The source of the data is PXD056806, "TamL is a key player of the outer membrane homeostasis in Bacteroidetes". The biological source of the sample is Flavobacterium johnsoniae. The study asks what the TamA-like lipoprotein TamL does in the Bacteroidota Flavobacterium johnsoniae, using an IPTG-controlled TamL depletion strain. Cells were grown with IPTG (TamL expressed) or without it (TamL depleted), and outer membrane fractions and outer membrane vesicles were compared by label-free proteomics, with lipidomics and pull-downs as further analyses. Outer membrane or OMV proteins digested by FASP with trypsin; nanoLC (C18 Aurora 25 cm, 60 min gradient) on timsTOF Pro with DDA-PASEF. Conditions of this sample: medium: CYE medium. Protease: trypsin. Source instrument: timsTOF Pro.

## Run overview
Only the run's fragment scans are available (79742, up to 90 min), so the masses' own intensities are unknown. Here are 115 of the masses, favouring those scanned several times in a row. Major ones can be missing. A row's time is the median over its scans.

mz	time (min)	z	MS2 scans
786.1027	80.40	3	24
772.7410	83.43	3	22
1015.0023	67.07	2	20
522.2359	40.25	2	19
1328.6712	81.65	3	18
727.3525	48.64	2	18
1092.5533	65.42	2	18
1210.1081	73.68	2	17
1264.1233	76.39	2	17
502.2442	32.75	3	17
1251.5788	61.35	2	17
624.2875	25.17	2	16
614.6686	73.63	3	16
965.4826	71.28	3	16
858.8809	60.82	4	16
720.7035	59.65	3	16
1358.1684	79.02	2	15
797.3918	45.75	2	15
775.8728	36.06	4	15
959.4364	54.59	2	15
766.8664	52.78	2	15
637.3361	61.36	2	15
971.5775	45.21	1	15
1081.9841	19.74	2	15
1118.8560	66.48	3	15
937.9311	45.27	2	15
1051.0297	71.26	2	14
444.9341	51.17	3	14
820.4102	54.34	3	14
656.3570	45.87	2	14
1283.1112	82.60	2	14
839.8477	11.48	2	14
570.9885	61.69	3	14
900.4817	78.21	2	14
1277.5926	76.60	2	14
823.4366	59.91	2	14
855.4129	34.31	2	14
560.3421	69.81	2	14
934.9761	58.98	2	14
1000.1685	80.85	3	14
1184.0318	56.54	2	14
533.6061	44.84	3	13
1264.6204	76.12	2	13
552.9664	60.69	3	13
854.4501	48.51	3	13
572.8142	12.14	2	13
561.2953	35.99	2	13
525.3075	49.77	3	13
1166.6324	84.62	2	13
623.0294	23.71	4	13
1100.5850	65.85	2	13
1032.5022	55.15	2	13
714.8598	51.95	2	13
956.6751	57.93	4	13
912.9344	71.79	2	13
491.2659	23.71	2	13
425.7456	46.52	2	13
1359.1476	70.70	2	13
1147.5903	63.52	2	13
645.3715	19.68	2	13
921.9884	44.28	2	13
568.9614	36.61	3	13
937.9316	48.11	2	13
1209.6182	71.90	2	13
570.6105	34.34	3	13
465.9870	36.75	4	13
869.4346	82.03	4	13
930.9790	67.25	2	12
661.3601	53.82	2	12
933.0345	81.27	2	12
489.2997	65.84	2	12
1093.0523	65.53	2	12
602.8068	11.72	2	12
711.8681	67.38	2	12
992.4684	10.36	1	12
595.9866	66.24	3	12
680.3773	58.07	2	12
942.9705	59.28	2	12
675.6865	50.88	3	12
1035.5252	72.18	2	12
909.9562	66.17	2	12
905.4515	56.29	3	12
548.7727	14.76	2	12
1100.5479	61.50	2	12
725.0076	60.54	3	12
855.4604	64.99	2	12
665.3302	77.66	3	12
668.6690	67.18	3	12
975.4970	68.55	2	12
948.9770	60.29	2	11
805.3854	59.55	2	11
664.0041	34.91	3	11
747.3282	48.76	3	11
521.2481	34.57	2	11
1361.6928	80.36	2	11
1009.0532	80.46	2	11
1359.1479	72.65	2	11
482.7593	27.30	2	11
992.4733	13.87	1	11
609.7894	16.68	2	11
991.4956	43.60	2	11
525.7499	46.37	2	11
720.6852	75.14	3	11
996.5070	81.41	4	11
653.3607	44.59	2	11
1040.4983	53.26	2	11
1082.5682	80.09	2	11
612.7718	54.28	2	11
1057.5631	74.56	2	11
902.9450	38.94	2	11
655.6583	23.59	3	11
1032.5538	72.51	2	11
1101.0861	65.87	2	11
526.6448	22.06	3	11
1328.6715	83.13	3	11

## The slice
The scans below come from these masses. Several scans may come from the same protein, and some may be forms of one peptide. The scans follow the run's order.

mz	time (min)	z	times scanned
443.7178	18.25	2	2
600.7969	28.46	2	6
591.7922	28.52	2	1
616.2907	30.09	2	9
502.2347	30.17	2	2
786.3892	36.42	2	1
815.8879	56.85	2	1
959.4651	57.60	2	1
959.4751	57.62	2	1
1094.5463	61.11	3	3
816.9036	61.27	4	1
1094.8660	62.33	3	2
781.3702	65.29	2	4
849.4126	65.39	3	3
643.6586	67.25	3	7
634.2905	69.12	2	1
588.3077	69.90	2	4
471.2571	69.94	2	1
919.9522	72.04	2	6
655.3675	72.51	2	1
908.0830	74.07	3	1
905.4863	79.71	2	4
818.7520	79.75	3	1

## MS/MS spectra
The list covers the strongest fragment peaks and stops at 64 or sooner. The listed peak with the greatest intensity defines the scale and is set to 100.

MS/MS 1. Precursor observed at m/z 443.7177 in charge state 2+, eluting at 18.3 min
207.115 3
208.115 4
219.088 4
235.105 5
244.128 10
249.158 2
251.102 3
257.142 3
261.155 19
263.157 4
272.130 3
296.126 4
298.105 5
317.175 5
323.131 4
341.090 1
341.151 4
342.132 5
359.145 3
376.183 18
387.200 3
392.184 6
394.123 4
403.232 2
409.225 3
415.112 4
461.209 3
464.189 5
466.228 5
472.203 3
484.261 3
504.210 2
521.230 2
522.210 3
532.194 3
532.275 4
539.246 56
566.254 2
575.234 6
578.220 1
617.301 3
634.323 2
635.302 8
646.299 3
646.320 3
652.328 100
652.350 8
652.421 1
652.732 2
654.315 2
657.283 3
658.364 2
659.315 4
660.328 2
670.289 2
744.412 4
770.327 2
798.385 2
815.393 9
Fragment ions: a2+ = 207.115, b2+ = 235.105, y2-NH3+ = 244.128, y2+ = 261.155, y3+ = 376.183, internal-LYD = 392.184, y4-H2O+ = 521.230, y4+ = 539.246, y5-H2O+ = 634.323, y5-NH3+ = 635.302, y5+ = 652.328, y6+ = 815.393
Peptide: AYLYDNK
P(correct): 0.99

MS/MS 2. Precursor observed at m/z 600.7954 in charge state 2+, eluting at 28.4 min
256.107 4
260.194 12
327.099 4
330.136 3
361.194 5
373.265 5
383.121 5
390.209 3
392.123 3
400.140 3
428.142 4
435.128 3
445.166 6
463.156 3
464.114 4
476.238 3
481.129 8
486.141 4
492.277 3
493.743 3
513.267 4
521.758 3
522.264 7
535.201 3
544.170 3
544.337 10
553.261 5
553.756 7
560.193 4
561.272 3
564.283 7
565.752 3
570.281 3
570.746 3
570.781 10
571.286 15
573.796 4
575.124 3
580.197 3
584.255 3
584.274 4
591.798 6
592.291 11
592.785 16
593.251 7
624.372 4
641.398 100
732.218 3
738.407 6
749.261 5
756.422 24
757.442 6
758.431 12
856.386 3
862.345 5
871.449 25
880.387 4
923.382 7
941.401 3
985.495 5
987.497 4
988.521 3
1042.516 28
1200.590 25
Fragment ions: y2+ = 260.194, b4+ = 330.136, b5-NH3+ = 428.142, b5+ = 445.166, y10++ = 521.758, y5+ = 544.337, b6+ = 560.193, prec-H2O++ = 591.798, prec-NH3++ = 592.291, y6-NH3+ = 624.372, y6+ = 641.398, y7-H2O+ = 738.407, y7+ = 756.422, y8+ = 871.449, b10-H2O+ = 923.382, b10+ = 941.401, y9+ = 985.495, y10+ = 1042.516
Peptide: GTGNDDPNGLLK
P(correct): 0.99

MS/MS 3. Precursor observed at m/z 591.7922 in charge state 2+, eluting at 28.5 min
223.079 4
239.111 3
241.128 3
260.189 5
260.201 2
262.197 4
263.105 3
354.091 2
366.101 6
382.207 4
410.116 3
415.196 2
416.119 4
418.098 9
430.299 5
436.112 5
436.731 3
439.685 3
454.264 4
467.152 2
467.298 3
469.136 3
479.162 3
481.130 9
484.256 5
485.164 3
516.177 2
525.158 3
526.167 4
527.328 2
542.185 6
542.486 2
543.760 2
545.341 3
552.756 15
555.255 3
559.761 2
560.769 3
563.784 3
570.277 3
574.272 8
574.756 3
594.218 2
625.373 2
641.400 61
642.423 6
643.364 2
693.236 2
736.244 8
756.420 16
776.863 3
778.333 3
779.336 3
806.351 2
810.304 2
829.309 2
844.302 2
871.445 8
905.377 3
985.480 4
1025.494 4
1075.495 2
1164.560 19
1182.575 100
Relative to scan 2, the neutral mass is about 18.01 Da lighter. Shared peaks include scan 2's y2+, y6+, y7+, y8+ and y9+. Shifted by that mass: scan 2's b6+ to 542.185.
Fragment ions: y2+ = 260.201, internal-PNGL = 382.207, y4+ = 430.299, b6-NH3+ = 525.158, y5-NH3+ = 527.328, b6+ = 542.185, y6+ = 641.400, b8-NH3+ = 736.244, y7+ = 756.420, b9+ = 810.304, y8+ = 871.445, b10-H2O+ = 905.377, y9+ = 985.480, y10-NH3+ = 1025.494, prec+ = 1182.575
Peptide: GT[Dehydrated]GNDDPNGLLK
P(correct): 0.85

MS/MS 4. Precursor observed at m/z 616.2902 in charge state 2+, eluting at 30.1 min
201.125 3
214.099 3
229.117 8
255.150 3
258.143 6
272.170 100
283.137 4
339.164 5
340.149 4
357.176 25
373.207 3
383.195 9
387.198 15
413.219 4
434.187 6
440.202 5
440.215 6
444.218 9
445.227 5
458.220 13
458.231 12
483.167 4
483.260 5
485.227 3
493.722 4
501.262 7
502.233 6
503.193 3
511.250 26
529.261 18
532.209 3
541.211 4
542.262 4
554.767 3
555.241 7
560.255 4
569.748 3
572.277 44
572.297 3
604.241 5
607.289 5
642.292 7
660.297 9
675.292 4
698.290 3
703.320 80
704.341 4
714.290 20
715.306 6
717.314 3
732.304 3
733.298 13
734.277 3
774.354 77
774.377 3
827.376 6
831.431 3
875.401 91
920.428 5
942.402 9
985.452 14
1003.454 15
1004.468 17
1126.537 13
Fragment ions: a2+ = 201.125, b2+ = 229.117, y2+ = 272.170, b3-H2O+ = 339.164, b3-NH3+ = 340.149, b3+ = 357.176, y3+ = 387.198, b4-H2O+ = 440.215, y4+ = 444.218, b4+ = 458.220, y9-NH3++ = 493.722, a5+ = 501.262, y9++ = 502.233, b5-H2O+ = 511.250, b5+ = 529.261, y5+ = 572.277, prec-H2O++ = 607.289, b6-H2O+ = 642.292, b6+ = 660.297, y6+ = 703.320, y7+ = 774.354, b8-H2O+ = 827.376, y8+ = 875.401, b9-H2O+ = 942.402, y9-H2O+ = 985.452, y9+ = 1003.454
Peptide: DLQTAMQGDPR
P(correct): 0.99

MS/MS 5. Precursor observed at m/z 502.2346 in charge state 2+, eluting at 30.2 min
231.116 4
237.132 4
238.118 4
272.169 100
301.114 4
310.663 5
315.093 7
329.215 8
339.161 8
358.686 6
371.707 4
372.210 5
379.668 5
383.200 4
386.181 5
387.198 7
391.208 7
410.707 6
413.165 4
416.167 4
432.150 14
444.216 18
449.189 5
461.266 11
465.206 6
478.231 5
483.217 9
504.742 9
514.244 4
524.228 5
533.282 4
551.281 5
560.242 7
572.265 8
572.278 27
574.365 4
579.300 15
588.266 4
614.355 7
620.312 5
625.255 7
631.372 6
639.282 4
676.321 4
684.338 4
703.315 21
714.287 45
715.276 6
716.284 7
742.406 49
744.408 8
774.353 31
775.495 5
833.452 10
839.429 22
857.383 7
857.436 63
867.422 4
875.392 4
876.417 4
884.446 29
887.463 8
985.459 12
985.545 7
Compared with scan 4, the neutral mass is about 228.11 Da lighter. Recurring here: scan 4's y2+, y3+, y4+, y5+, y6+, y7+ and y8+.
Fragment ions: y2+ = 272.169, internal-QGD = 301.114, y3+ = 387.198, internal-MQGD = 432.150, y4+ = 444.216, b5+ = 560.242, y5+ = 572.278, y6+ = 703.315, b7-H2O+ = 714.287, b7-NH3+ = 715.276, y7+ = 774.353, y8-H2O+ = 857.383, y8+ = 875.392
Peptide: QTAMQGDPR
P(correct): 0.99

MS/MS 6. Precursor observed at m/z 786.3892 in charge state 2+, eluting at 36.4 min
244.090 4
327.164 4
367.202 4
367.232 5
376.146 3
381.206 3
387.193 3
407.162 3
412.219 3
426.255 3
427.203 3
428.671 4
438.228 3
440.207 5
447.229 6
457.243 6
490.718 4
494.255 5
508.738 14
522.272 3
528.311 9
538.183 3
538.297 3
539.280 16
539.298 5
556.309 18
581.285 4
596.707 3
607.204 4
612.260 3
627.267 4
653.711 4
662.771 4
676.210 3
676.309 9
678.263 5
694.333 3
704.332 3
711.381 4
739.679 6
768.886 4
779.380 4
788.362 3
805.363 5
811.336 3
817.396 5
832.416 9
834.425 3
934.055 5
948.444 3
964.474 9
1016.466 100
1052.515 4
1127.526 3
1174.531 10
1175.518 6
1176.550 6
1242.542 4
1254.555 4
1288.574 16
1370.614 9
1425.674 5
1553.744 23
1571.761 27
Fragment ions: y3+ = 367.202, b4-NH3+ = 381.206, b5-NH3+ = 438.228, y10++ = 508.738, a6+ = 528.311, b6-H2O+ = 538.297, b6-NH3+ = 539.280, b6+ = 556.309, y14++ = 694.333, y6+ = 704.332, y7+ = 805.363, y10+ = 1016.466, y12+ = 1174.531, y13+ = 1288.574, y14-NH3+ = 1370.614, b15+ = 1425.674, prec+ = 1571.761
Peptide: ALVNGTPGGTSSYGYK
P(correct): 0.99

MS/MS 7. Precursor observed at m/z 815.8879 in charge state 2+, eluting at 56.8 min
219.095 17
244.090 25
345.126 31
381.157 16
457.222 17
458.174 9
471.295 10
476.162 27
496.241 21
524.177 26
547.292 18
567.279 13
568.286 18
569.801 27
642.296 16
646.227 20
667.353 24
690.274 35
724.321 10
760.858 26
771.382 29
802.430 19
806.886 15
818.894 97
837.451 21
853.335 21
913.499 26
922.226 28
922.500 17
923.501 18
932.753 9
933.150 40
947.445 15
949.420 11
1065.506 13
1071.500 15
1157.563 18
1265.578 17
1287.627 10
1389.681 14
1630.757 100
Fragment ions: b2+ = 244.090, y4+ = 496.241, y5+ = 567.279, b6-H2O+ = 690.274, prec-H2O++ = 806.886, y9+ = 923.501, y11+ = 1157.563, prec+ = 1630.757
Peptide: NETEAYSGLVAAYDK
P(correct): 0.90

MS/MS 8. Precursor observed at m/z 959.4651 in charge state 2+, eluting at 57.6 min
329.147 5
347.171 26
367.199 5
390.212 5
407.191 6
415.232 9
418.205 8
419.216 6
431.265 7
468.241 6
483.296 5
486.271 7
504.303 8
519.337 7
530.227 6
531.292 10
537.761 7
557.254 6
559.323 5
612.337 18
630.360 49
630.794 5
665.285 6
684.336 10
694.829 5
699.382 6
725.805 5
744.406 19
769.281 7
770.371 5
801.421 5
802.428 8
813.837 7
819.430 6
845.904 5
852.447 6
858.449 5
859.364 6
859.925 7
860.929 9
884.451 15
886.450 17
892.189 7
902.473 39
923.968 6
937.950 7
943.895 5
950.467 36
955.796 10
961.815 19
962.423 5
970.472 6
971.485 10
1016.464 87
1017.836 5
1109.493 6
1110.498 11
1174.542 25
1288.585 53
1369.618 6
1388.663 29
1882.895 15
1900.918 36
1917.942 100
Against scan 6, the neutral mass is about 346.15 Da heavier. Recurring here: scan 6's y3+, y10+, y12+ and y13+. Shifted by that mass: that scan's b6+ to 902.473 (b9+ here).
Fragment ions: b3+ = 347.171, y3+ = 367.199, a4+ = 390.212, b4+ = 418.205, internal-FALV = 431.265, b5+ = 531.292, b6+ = 630.360, b7+ = 744.406, b8+ = 801.421, y17++ = 859.925, b9-H2O+ = 884.451, b9+ = 902.473, y18++ = 923.968, prec-H2O++ = 950.467, y10+ = 1016.464, y12+ = 1174.542, y13+ = 1288.585, y14-H2O+ = 1369.618, b15+ = 1388.663, prec+ = 1917.942
Peptide: AQFALVNGTPGGTSSYGYK
P(correct): 0.99

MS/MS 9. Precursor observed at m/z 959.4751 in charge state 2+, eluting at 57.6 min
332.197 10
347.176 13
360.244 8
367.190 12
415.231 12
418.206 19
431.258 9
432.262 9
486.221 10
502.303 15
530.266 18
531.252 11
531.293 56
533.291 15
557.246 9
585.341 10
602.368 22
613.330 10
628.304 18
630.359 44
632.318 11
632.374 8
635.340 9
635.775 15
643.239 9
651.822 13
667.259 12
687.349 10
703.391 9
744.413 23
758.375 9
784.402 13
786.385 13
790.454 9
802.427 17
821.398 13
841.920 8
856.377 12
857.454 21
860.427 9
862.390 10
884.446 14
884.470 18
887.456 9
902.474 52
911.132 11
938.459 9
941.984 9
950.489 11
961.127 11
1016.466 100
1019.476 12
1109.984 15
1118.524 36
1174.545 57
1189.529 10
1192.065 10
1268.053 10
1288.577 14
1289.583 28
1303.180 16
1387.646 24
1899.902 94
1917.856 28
The same precursor as scan 8 and at about the same time. Shared peaks include scan 8's b4+, b5+, b6+, b7+, b9+, y10+, y12+ and y13+.
Fragment ions: internal-FAL = 332.197, b3+ = 347.176, b4+ = 418.206, y4+ = 530.266, b5+ = 531.293, a6+ = 602.368, b6-NH3+ = 613.330, b6+ = 630.359, b7+ = 744.413, b8-NH3+ = 784.402, y16++ = 786.385, y8+ = 862.390, b9-H2O+ = 884.470, b9+ = 902.474, y10+ = 1016.466, y12+ = 1174.545, y13+ = 1288.577, y14+ = 1387.646
Peptide: AQFALVNGTPGGTSSYGYK
P(correct): 0.90

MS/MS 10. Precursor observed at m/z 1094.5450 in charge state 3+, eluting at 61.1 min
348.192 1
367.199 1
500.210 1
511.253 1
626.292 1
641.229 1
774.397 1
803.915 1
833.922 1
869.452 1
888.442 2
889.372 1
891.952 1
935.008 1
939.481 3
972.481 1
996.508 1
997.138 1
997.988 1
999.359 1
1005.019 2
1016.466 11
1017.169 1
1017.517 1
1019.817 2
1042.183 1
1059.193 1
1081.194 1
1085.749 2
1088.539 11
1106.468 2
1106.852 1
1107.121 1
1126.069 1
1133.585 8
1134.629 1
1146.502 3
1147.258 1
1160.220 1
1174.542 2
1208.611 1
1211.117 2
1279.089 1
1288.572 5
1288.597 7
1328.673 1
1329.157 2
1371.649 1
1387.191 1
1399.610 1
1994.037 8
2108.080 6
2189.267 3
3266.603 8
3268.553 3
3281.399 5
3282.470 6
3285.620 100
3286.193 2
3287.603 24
Relative to scan 9, this peptide measures about 1363.68 Da heavier. The peaks in common include that scan's y10+, y12+ and y13+. Moved by the same mass: that scan's b6+ to 1994.037 (b18+ here), b7+ to 2108.080 (b19+ here).
Fragment ions: b3+ = 348.192, y3+ = 367.199, b4+ = 511.253, b5+ = 626.292, b17-NH3++ = 939.481, b8+ = 996.508, y10+ = 1016.466, prec-H2O+++ = 1088.539, b21++ = 1133.585, y12+ = 1174.542, y13+ = 1288.572, y26++ = 1328.673, b18+ = 1994.037, b19+ = 2108.080
Peptide: AYLYDNKKPEAAAQFALVNGTPGGTSSYGYK
P(correct): 0.90

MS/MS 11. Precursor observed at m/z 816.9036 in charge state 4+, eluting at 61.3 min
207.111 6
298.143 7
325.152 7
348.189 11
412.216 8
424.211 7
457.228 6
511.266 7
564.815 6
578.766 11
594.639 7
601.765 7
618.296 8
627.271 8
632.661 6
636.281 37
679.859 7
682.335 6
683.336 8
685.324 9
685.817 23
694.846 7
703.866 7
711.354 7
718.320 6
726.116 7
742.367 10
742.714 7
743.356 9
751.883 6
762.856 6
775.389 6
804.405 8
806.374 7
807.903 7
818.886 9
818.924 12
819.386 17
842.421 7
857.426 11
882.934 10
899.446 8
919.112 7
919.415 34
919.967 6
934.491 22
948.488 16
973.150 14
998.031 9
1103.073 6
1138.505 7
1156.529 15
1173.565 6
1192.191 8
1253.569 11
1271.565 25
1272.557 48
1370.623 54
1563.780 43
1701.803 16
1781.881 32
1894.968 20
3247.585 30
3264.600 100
Fragment ions: a2+ = 207.111, b3+ = 348.189, y12-H2O++ = 578.766, b16+++ = 594.639, y13-H2O++ = 627.271, y13++ = 636.281, y14++ = 685.817, y15++ = 742.367, y25+++ = 842.421, b16-NH3++ = 882.934, y9+ = 919.415, y28+++ = 973.150, y12-H2O+ = 1156.529, y13+ = 1271.565, y14+ = 1370.623, b14+ = 1563.780, y17+ = 1701.803, b16+ = 1781.881, b17+ = 1894.968, prec+ = 3264.600
Peptide: AYLYDNKKPEAAAQFALVN[Ammonia-loss]GTPGGTSSYGYK
P(correct): 0.40

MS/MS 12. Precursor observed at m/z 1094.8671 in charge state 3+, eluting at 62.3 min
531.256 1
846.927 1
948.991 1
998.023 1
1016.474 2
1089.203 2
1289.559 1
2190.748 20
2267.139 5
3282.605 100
Fragment ions: b15-H2O++ = 846.927, y10+ = 1016.474, prec-NH3+++ = 1089.203, y13+ = 1289.559, b21+ = 2267.139, prec+ = 3282.605
Peptide: AYLYDNKKPEAAAQFALVN[Deamidated]GTPGGTSSYGYK
P(correct): 0.55

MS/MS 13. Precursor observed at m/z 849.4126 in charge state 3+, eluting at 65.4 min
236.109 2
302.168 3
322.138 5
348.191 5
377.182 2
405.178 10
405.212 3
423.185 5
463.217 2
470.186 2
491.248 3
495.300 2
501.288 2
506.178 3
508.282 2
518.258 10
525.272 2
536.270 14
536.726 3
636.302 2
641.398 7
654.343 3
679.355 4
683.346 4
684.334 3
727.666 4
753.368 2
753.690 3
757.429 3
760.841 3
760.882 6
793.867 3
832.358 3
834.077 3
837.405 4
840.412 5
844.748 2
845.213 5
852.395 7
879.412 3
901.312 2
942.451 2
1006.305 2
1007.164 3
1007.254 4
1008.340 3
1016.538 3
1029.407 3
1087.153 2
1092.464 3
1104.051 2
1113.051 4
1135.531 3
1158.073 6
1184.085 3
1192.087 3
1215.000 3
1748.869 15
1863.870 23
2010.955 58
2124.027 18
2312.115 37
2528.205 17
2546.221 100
Fragment ions: b3+ = 322.138, b4-H2O+ = 405.178, b4+ = 423.185, b5-H2O+ = 518.258, b5+ = 536.270, y6+ = 641.398, b6+ = 683.346, y21-H2O++ = 1104.051, y21++ = 1113.051, y23++ = 1192.087, y17+ = 1748.869, y18+ = 1863.870, y19+ = 2010.955, y20+ = 2124.027, y22+ = 2312.115, prec+ = 2546.221
Peptide: YASTIFDAGTYRGTGNDDPNGLLK
P(correct): 0.90

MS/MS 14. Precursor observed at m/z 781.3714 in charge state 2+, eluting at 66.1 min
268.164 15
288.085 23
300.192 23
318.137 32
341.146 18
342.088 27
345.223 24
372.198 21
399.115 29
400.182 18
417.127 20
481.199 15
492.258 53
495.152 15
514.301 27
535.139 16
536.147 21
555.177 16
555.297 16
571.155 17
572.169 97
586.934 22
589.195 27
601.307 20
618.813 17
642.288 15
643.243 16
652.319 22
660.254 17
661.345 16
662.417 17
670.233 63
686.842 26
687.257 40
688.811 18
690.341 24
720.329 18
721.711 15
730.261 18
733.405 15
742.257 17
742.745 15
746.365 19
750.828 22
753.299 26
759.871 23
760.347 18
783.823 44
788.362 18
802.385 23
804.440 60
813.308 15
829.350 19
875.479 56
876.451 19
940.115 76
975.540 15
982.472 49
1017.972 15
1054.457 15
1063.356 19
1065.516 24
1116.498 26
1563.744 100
Fragment ions: b3+ = 288.085, y3+ = 345.223, b4-H2O+ = 399.115, internal-EGNV = 400.182, b4+ = 417.127, y4+ = 492.258, b6-NH3+ = 571.155, b7-NH3+ = 670.233, y13-NH3++ = 686.842, b7+ = 687.257, y6+ = 733.405, y7+ = 804.440, y8+ = 875.479
Peptide: GDDEGNVAAQLM[Oxidation]GIR
P(correct): 0.99

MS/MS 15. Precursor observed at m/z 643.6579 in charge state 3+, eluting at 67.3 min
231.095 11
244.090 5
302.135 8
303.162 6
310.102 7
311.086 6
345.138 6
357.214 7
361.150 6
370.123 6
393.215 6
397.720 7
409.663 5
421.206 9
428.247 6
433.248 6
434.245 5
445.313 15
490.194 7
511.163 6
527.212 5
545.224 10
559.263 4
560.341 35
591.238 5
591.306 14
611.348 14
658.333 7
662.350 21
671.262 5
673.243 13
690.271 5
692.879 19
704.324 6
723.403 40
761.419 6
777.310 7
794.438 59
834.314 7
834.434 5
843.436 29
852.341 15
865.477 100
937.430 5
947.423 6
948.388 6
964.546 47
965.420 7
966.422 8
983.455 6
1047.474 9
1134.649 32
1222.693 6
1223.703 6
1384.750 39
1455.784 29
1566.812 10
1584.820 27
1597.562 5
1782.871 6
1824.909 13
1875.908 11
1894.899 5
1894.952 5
Relative to scan 7, this peptide measures about 298.19 Da heavier. Shared peaks include scan 7's b2+. Moved by the same mass: that scan's y4+ to 794.438 (y7+ here), y5+ to 865.477 (y8+ here), y11+ to 1455.784 (y14+ here).
Fragment ions: b2+ = 244.090, internal-TEA = 302.135, b3+ = 345.138, internal-DKL = 357.214, y7++ = 397.720, internal-YSGL = 421.206, y8++ = 433.248, y4+ = 445.313, b5-H2O+ = 527.212, b5+ = 545.224, y5+ = 560.341, y12++ = 611.348, b6-H2O+ = 690.271, y13++ = 692.879, y6+ = 723.403, b7-H2O+ = 777.310, y7+ = 794.438, b8-H2O+ = 834.314, y16-H2O++ = 834.434, y16++ = 843.436, b8+ = 852.341, y8+ = 865.477, a9+ = 937.430, b9-H2O+ = 947.423, b9-NH3+ = 948.388, y9+ = 964.546, b9+ = 965.420, b10-NH3+ = 1047.474, y11+ = 1134.649, y13+ = 1384.750, y14+ = 1455.784, y15-H2O+ = 1566.812, y15+ = 1584.820, b17+ = 1782.871
Peptide: NETEAYSGLVAAYDKLGK
P(correct): 0.99

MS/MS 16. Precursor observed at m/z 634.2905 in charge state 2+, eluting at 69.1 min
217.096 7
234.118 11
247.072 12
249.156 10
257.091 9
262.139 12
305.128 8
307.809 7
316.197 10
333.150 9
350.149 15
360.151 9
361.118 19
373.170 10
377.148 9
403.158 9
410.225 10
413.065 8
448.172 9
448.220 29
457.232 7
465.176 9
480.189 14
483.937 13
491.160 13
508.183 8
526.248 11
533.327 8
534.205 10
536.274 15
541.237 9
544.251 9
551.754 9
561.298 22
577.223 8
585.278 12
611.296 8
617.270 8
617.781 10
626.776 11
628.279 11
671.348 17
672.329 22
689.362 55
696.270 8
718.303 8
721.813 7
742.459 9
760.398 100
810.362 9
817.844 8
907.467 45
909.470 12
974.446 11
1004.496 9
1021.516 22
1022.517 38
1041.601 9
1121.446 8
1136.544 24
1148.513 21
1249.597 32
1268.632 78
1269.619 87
Fragment ions: b2+ = 247.072, y2+ = 262.139, b3+ = 361.118, internal-DNF = 377.148, y3+ = 448.220, a4+ = 480.189, b4-NH3+ = 491.160, b4+ = 508.183, y4+ = 561.298, y5-H2O+ = 671.348, y5-NH3+ = 672.329, y5+ = 689.362, y6+ = 760.398, y7+ = 907.467, y8-NH3+ = 1004.496, y8+ = 1021.516, y9+ = 1136.544
Peptide: MDNFAQLWDK
P(correct): 0.99

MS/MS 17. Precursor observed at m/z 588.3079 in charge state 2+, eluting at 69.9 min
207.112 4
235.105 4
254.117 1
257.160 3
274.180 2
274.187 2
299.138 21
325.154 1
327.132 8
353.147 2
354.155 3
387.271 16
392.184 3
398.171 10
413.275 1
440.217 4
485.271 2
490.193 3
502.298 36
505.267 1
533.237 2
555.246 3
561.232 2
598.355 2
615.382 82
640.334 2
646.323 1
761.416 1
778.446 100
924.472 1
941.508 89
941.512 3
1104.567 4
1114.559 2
Fragment ions: a2+ = 207.112, b2+ = 235.105, y2-NH3+ = 257.160, y2+ = 274.187, internal-YY-CO = 299.138, internal-YY = 327.132, y3+ = 387.271, internal-YLD = 392.184, b3+ = 398.171, internal-YYL = 440.217, y4-NH3+ = 485.271, internal-YYY = 490.193, y4+ = 502.298, internal-YLDL = 505.267, a4+ = 533.237, internal-YYLD = 555.246, b4+ = 561.232, y5-NH3+ = 598.355, y5+ = 615.382, y6-NH3+ = 761.416, y6+ = 778.446, y7+ = 941.508, y8+ = 1104.567
Peptide: AYYYLDLVR
P(correct): 0.99

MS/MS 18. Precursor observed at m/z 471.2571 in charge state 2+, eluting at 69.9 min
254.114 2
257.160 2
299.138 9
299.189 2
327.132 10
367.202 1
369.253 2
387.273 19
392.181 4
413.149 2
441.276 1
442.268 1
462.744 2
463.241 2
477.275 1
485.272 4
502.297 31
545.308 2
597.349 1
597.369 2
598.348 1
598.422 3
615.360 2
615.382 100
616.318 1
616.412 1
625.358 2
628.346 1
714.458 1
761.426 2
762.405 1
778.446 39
Compared with scan 17, the neutral mass is about 234.10 Da lighter. Recurring here: scan 17's y3+, y4+, y5+ and y6+. Shifted by that mass: that scan's b4+ to 327.132 (b2+ here).
Fragment ions: y2-NH3+ = 257.160, a2+ = 299.138, y5-H2O++ = 299.189, b2+ = 327.132, y3+ = 387.273, internal-YLD = 392.181, prec-NH3++ = 462.744, y4-NH3+ = 485.272, y4+ = 502.297, y5-H2O+ = 597.369, y5-NH3+ = 598.348, y5+ = 615.382, y6-NH3+ = 761.426, y6+ = 778.446
Peptide: YYLDLVR
P(correct): 0.99

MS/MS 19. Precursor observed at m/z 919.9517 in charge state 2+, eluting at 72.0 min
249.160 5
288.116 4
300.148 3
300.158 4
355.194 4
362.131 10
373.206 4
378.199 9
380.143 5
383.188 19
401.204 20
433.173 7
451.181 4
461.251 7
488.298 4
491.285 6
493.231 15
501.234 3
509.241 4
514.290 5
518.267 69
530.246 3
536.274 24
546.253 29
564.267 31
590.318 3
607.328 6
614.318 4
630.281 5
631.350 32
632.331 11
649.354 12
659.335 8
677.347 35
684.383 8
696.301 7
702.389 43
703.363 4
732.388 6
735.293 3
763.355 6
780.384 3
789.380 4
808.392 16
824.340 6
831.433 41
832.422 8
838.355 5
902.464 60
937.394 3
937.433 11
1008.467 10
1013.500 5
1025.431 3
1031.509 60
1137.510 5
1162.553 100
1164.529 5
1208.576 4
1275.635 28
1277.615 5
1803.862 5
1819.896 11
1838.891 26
Fragment ions: b3+ = 300.158, a4+ = 373.206, internal-DTY = 380.143, b4-H2O+ = 383.188, b4+ = 401.204, internal-ADTY = 451.181, y5+ = 461.251, internal-DTYL = 493.231, y6-NH3+ = 501.234, internal-TYLM = 509.241, y6+ = 518.267, a5+ = 536.274, b5-H2O+ = 546.253, b5+ = 564.267, y7-NH3+ = 614.318, y7+ = 631.350, a6+ = 649.354, b6-H2O+ = 659.335, b6+ = 677.347, y8-H2O+ = 684.383, y8+ = 702.389, b7+ = 808.392, y9+ = 831.433, y10+ = 902.464, b8+ = 937.433, b9+ = 1008.467, y11-H2O+ = 1013.500, y11+ = 1031.509, b10+ = 1137.510, y12+ = 1162.553, y13+ = 1275.635, prec+ = 1838.891
Peptide: LADTYLMEAEALGGTGAR
P(correct): 0.99

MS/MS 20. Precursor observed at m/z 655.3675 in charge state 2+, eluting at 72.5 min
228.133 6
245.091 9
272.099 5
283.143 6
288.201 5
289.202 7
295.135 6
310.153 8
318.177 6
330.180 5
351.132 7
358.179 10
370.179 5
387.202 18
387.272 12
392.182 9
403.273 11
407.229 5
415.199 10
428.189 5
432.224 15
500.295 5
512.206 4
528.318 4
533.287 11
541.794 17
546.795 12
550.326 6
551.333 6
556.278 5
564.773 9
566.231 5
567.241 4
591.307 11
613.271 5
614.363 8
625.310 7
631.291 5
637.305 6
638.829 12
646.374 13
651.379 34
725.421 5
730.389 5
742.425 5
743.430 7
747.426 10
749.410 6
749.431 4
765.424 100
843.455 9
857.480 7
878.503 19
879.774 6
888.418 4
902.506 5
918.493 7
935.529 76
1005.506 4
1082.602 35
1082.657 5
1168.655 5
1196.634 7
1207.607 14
Fragment ions: b2+ = 228.133, y2+ = 288.201, internal-FGI = 318.177, b3-NH3+ = 358.179, y3+ = 387.272, b4-NH3+ = 415.199, b4+ = 432.224, y9-NH3++ = 533.287, y9++ = 541.794, y4+ = 550.326, prec-H2O++ = 646.374, y5+ = 651.379, y6-H2O+ = 747.426, y6+ = 765.424, y7+ = 878.503, y8-NH3+ = 918.493, y8+ = 935.529, b9-NH3+ = 1005.506, y9+ = 1082.602, y10+ = 1196.634
Peptide: LNFGINTYVIR
P(correct): 0.99

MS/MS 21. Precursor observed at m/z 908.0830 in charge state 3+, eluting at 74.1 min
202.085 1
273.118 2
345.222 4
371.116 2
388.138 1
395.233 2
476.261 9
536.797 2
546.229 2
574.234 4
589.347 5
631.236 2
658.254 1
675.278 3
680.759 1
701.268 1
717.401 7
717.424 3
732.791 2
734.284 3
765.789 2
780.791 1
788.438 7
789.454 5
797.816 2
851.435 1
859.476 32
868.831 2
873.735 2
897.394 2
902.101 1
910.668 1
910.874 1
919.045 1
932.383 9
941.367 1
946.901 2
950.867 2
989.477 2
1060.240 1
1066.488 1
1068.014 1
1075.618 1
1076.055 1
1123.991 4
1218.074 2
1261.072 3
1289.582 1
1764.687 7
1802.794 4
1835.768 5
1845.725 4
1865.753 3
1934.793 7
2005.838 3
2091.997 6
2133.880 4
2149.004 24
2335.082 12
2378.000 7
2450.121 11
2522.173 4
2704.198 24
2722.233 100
Fragment ions: b2+ = 202.085, b3+ = 273.118, y3+ = 345.222, b4-NH3+ = 371.116, y4+ = 476.261, y10++ = 536.797, a5+ = 546.229, b5+ = 574.234, y5+ = 589.347, b6+ = 631.236, b12++ = 675.278, y6+ = 717.401, b13++ = 732.791, y7+ = 788.438, y16++ = 851.435, y8+ = 859.476, b17++ = 932.383, y18++ = 989.477, y20-NH3++ = 1066.488, b21++ = 1123.991, y23++ = 1261.072, b16+ = 1764.687, b17-H2O+ = 1845.725, b18+ = 1934.793, b19+ = 2005.838, y19+ = 2091.997, b20+ = 2133.880, y20+ = 2149.004, y21+ = 2335.082, b22+ = 2378.000, y22+ = 2450.121, prec+ = 2722.233
Peptide: SNADWGNFERGDDEGNVAAQLMGIR
P(correct): 0.99

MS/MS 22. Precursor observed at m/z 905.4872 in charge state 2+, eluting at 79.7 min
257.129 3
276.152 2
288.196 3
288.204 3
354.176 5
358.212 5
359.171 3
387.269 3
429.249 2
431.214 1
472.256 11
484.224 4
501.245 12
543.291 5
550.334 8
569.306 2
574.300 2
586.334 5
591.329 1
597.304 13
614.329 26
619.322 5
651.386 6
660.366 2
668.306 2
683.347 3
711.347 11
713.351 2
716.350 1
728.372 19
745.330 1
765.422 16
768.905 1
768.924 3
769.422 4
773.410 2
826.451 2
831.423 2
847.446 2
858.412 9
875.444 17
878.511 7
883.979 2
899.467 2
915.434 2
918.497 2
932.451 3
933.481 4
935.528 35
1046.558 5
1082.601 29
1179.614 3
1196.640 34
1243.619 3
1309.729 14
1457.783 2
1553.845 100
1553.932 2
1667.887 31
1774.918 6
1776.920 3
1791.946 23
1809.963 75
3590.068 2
Compared with scan 20, the neutral mass is about 500.24 Da heavier. The peaks in common include that scan's y3+, y4+, y5+, y6+, y7+, y8+, y9+ and y10+. Shifted by that mass: that scan's b2+ to 728.372 (b7+ here), b4+ to 932.451 (b9+ here).
Fragment ions: y2+ = 288.204, b4+ = 354.176, internal-PFL = 358.212, internal-NPF = 359.171, y3+ = 387.269, internal-NPFL = 472.256, b5-NH3+ = 484.224, b5+ = 501.245, y4+ = 550.334, a6+ = 586.334, b6-NH3+ = 597.304, b6+ = 614.329, internal-PFLNF = 619.322, y5+ = 651.386, b7-NH3+ = 711.347, b7+ = 728.372, y6+ = 765.422, y13-NH3++ = 768.905, a8+ = 847.446, b8-NH3+ = 858.412, b8+ = 875.444, y7+ = 878.511, b9-NH3+ = 915.434, y8-NH3+ = 918.497, b9+ = 932.451, y8+ = 935.528, y9+ = 1082.601, y10-NH3+ = 1179.614, y10+ = 1196.640, b12-NH3+ = 1243.619, y11+ = 1309.729, y13+ = 1553.845, y14+ = 1667.887, prec+ = 1809.963
Peptide: AANPFLNFGINTYVIR
P(correct): 0.99

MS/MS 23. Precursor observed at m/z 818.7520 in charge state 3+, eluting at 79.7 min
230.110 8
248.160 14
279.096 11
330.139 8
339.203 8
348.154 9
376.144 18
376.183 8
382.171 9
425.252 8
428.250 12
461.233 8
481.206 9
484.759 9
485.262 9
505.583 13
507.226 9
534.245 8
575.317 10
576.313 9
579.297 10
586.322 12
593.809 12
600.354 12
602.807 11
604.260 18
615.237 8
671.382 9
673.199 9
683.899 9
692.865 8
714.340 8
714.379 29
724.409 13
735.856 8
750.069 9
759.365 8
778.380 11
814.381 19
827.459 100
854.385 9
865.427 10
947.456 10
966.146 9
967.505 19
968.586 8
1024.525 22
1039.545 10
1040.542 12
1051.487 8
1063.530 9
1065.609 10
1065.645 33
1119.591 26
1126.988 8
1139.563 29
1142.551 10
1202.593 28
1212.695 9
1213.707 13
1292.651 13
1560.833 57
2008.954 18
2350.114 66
Fragment ions: y2+ = 248.160, internal-AGLP = 339.203, b6+ = 586.322, internal-PDYIN[Deamidated] = 604.260, b8+ = 714.379, y6+ = 724.409, b15-NH3++ = 735.856, y14++ = 814.381, b9+ = 827.459, y8+ = 967.505, y9+ = 1024.525, b11+ = 1039.545, b11+ isotope = 1040.542, y20++ = 1063.530, y10+ = 1139.563, b12+ = 1202.593, b19+ = 2008.954
Peptide: KEAGVTAGLPDYIN[Deamidated]GWGFMVVTK
P(correct): 0.99

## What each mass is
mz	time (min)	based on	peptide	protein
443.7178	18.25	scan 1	AYLYDNK	Starch-binding associating with outer membrane (A0A1M5GES7)
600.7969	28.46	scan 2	GTGNDDPNGLLK	Starch-binding associating with outer membrane (A0A1M5GES7)
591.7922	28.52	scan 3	GT[Dehydrated]GNDDPNGLLK	Starch-binding associating with outer membrane (A0A1M5GES7)
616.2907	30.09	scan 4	DLQTAMQGDPR	Starch-binding associating with outer membrane (A0A1M5GES7)
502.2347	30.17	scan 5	QTAMQGDPR	Starch-binding associating with outer membrane (A0A1M5GES7)
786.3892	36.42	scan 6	ALVNGTPGGTSSYGYK	Starch-binding associating with outer membrane (A0A1M5GES7)
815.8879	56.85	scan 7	NETEAYSGLVAAYDK	Starch-binding associating with outer membrane (A0A1M5GES7)
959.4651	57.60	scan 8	AQFALVNGTPGGTSSYGYK	Starch-binding associating with outer membrane (A0A1M5GES7)
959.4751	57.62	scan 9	AQFALVNGTPGGTSSYGYK	Starch-binding associating with outer membrane (A0A1M5GES7)
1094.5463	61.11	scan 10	AYLYDNKKPEAAAQFALVNGTPGGTSSYGYK	Starch-binding associating with outer membrane (A0A1M5GES7)
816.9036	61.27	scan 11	AYLYDNKKPEAAAQFALVN[Ammonia-loss]GTPGGTSSYGYK (only a guess)	Starch-binding associating with outer membrane (A0A1M5GES7), if the peptide is right
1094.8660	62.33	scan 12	AYLYDNKKPEAAAQFALVN[Deamidated]GTPGGTSSYGYK (uncertain)	Starch-binding associating with outer membrane (A0A1M5GES7), if the peptide is right
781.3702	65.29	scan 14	GDDEGNVAAQLM[Oxidation]GIR	Starch-binding associating with outer membrane (A0A1M5GES7)
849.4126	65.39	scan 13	YASTIFDAGTYRGTGNDDPNGLLK	Starch-binding associating with outer membrane (A0A1M5GES7)
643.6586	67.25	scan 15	NETEAYSGLVAAYDKLGK	Starch-binding associating with outer membrane (A0A1M5GES7)
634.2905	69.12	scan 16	MDNFAQLWDK	Starch-binding associating with outer membrane (A0A1M5GES7)
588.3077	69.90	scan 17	AYYYLDLVR	Starch-binding associating with outer membrane (A0A1M5GES7)
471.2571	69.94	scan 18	YYLDLVR	Starch-binding associating with outer membrane (A0A1M5GES7)
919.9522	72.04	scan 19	LADTYLMEAEALGGTGAR	Starch-binding associating with outer membrane (A0A1M5GES7)
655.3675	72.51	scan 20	LNFGINTYVIR	Starch-binding associating with outer membrane (A0A1M5GES7)
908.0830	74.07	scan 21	SNADWGNFERGDDEGNVAAQLMGIR	Starch-binding associating with outer membrane (A0A1M5GES7)
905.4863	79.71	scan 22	AANPFLNFGINTYVIR	Starch-binding associating with outer membrane (A0A1M5GES7)
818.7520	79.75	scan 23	KEAGVTAGLPDYIN[Deamidated]GWGFMVVTK	Starch-binding associating with outer membrane (A0A1M5GES7)

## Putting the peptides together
- Scans 1, 2, 3, 4, 5, 6, 7, 8, 9, 10, 13, 14, 15, 16, 17, 18, 19, 20, 21, 22 and 23: 19 peptides of Starch-binding associating with outer membrane (SAMN05444388_101373, A0A1M5GES7). These scans cover residues 44-61, 151-159, 226-256, 258-267, 285-309, 314-371 and 395-428 of its 511 residues. Scans 11 and 12 may belong here too.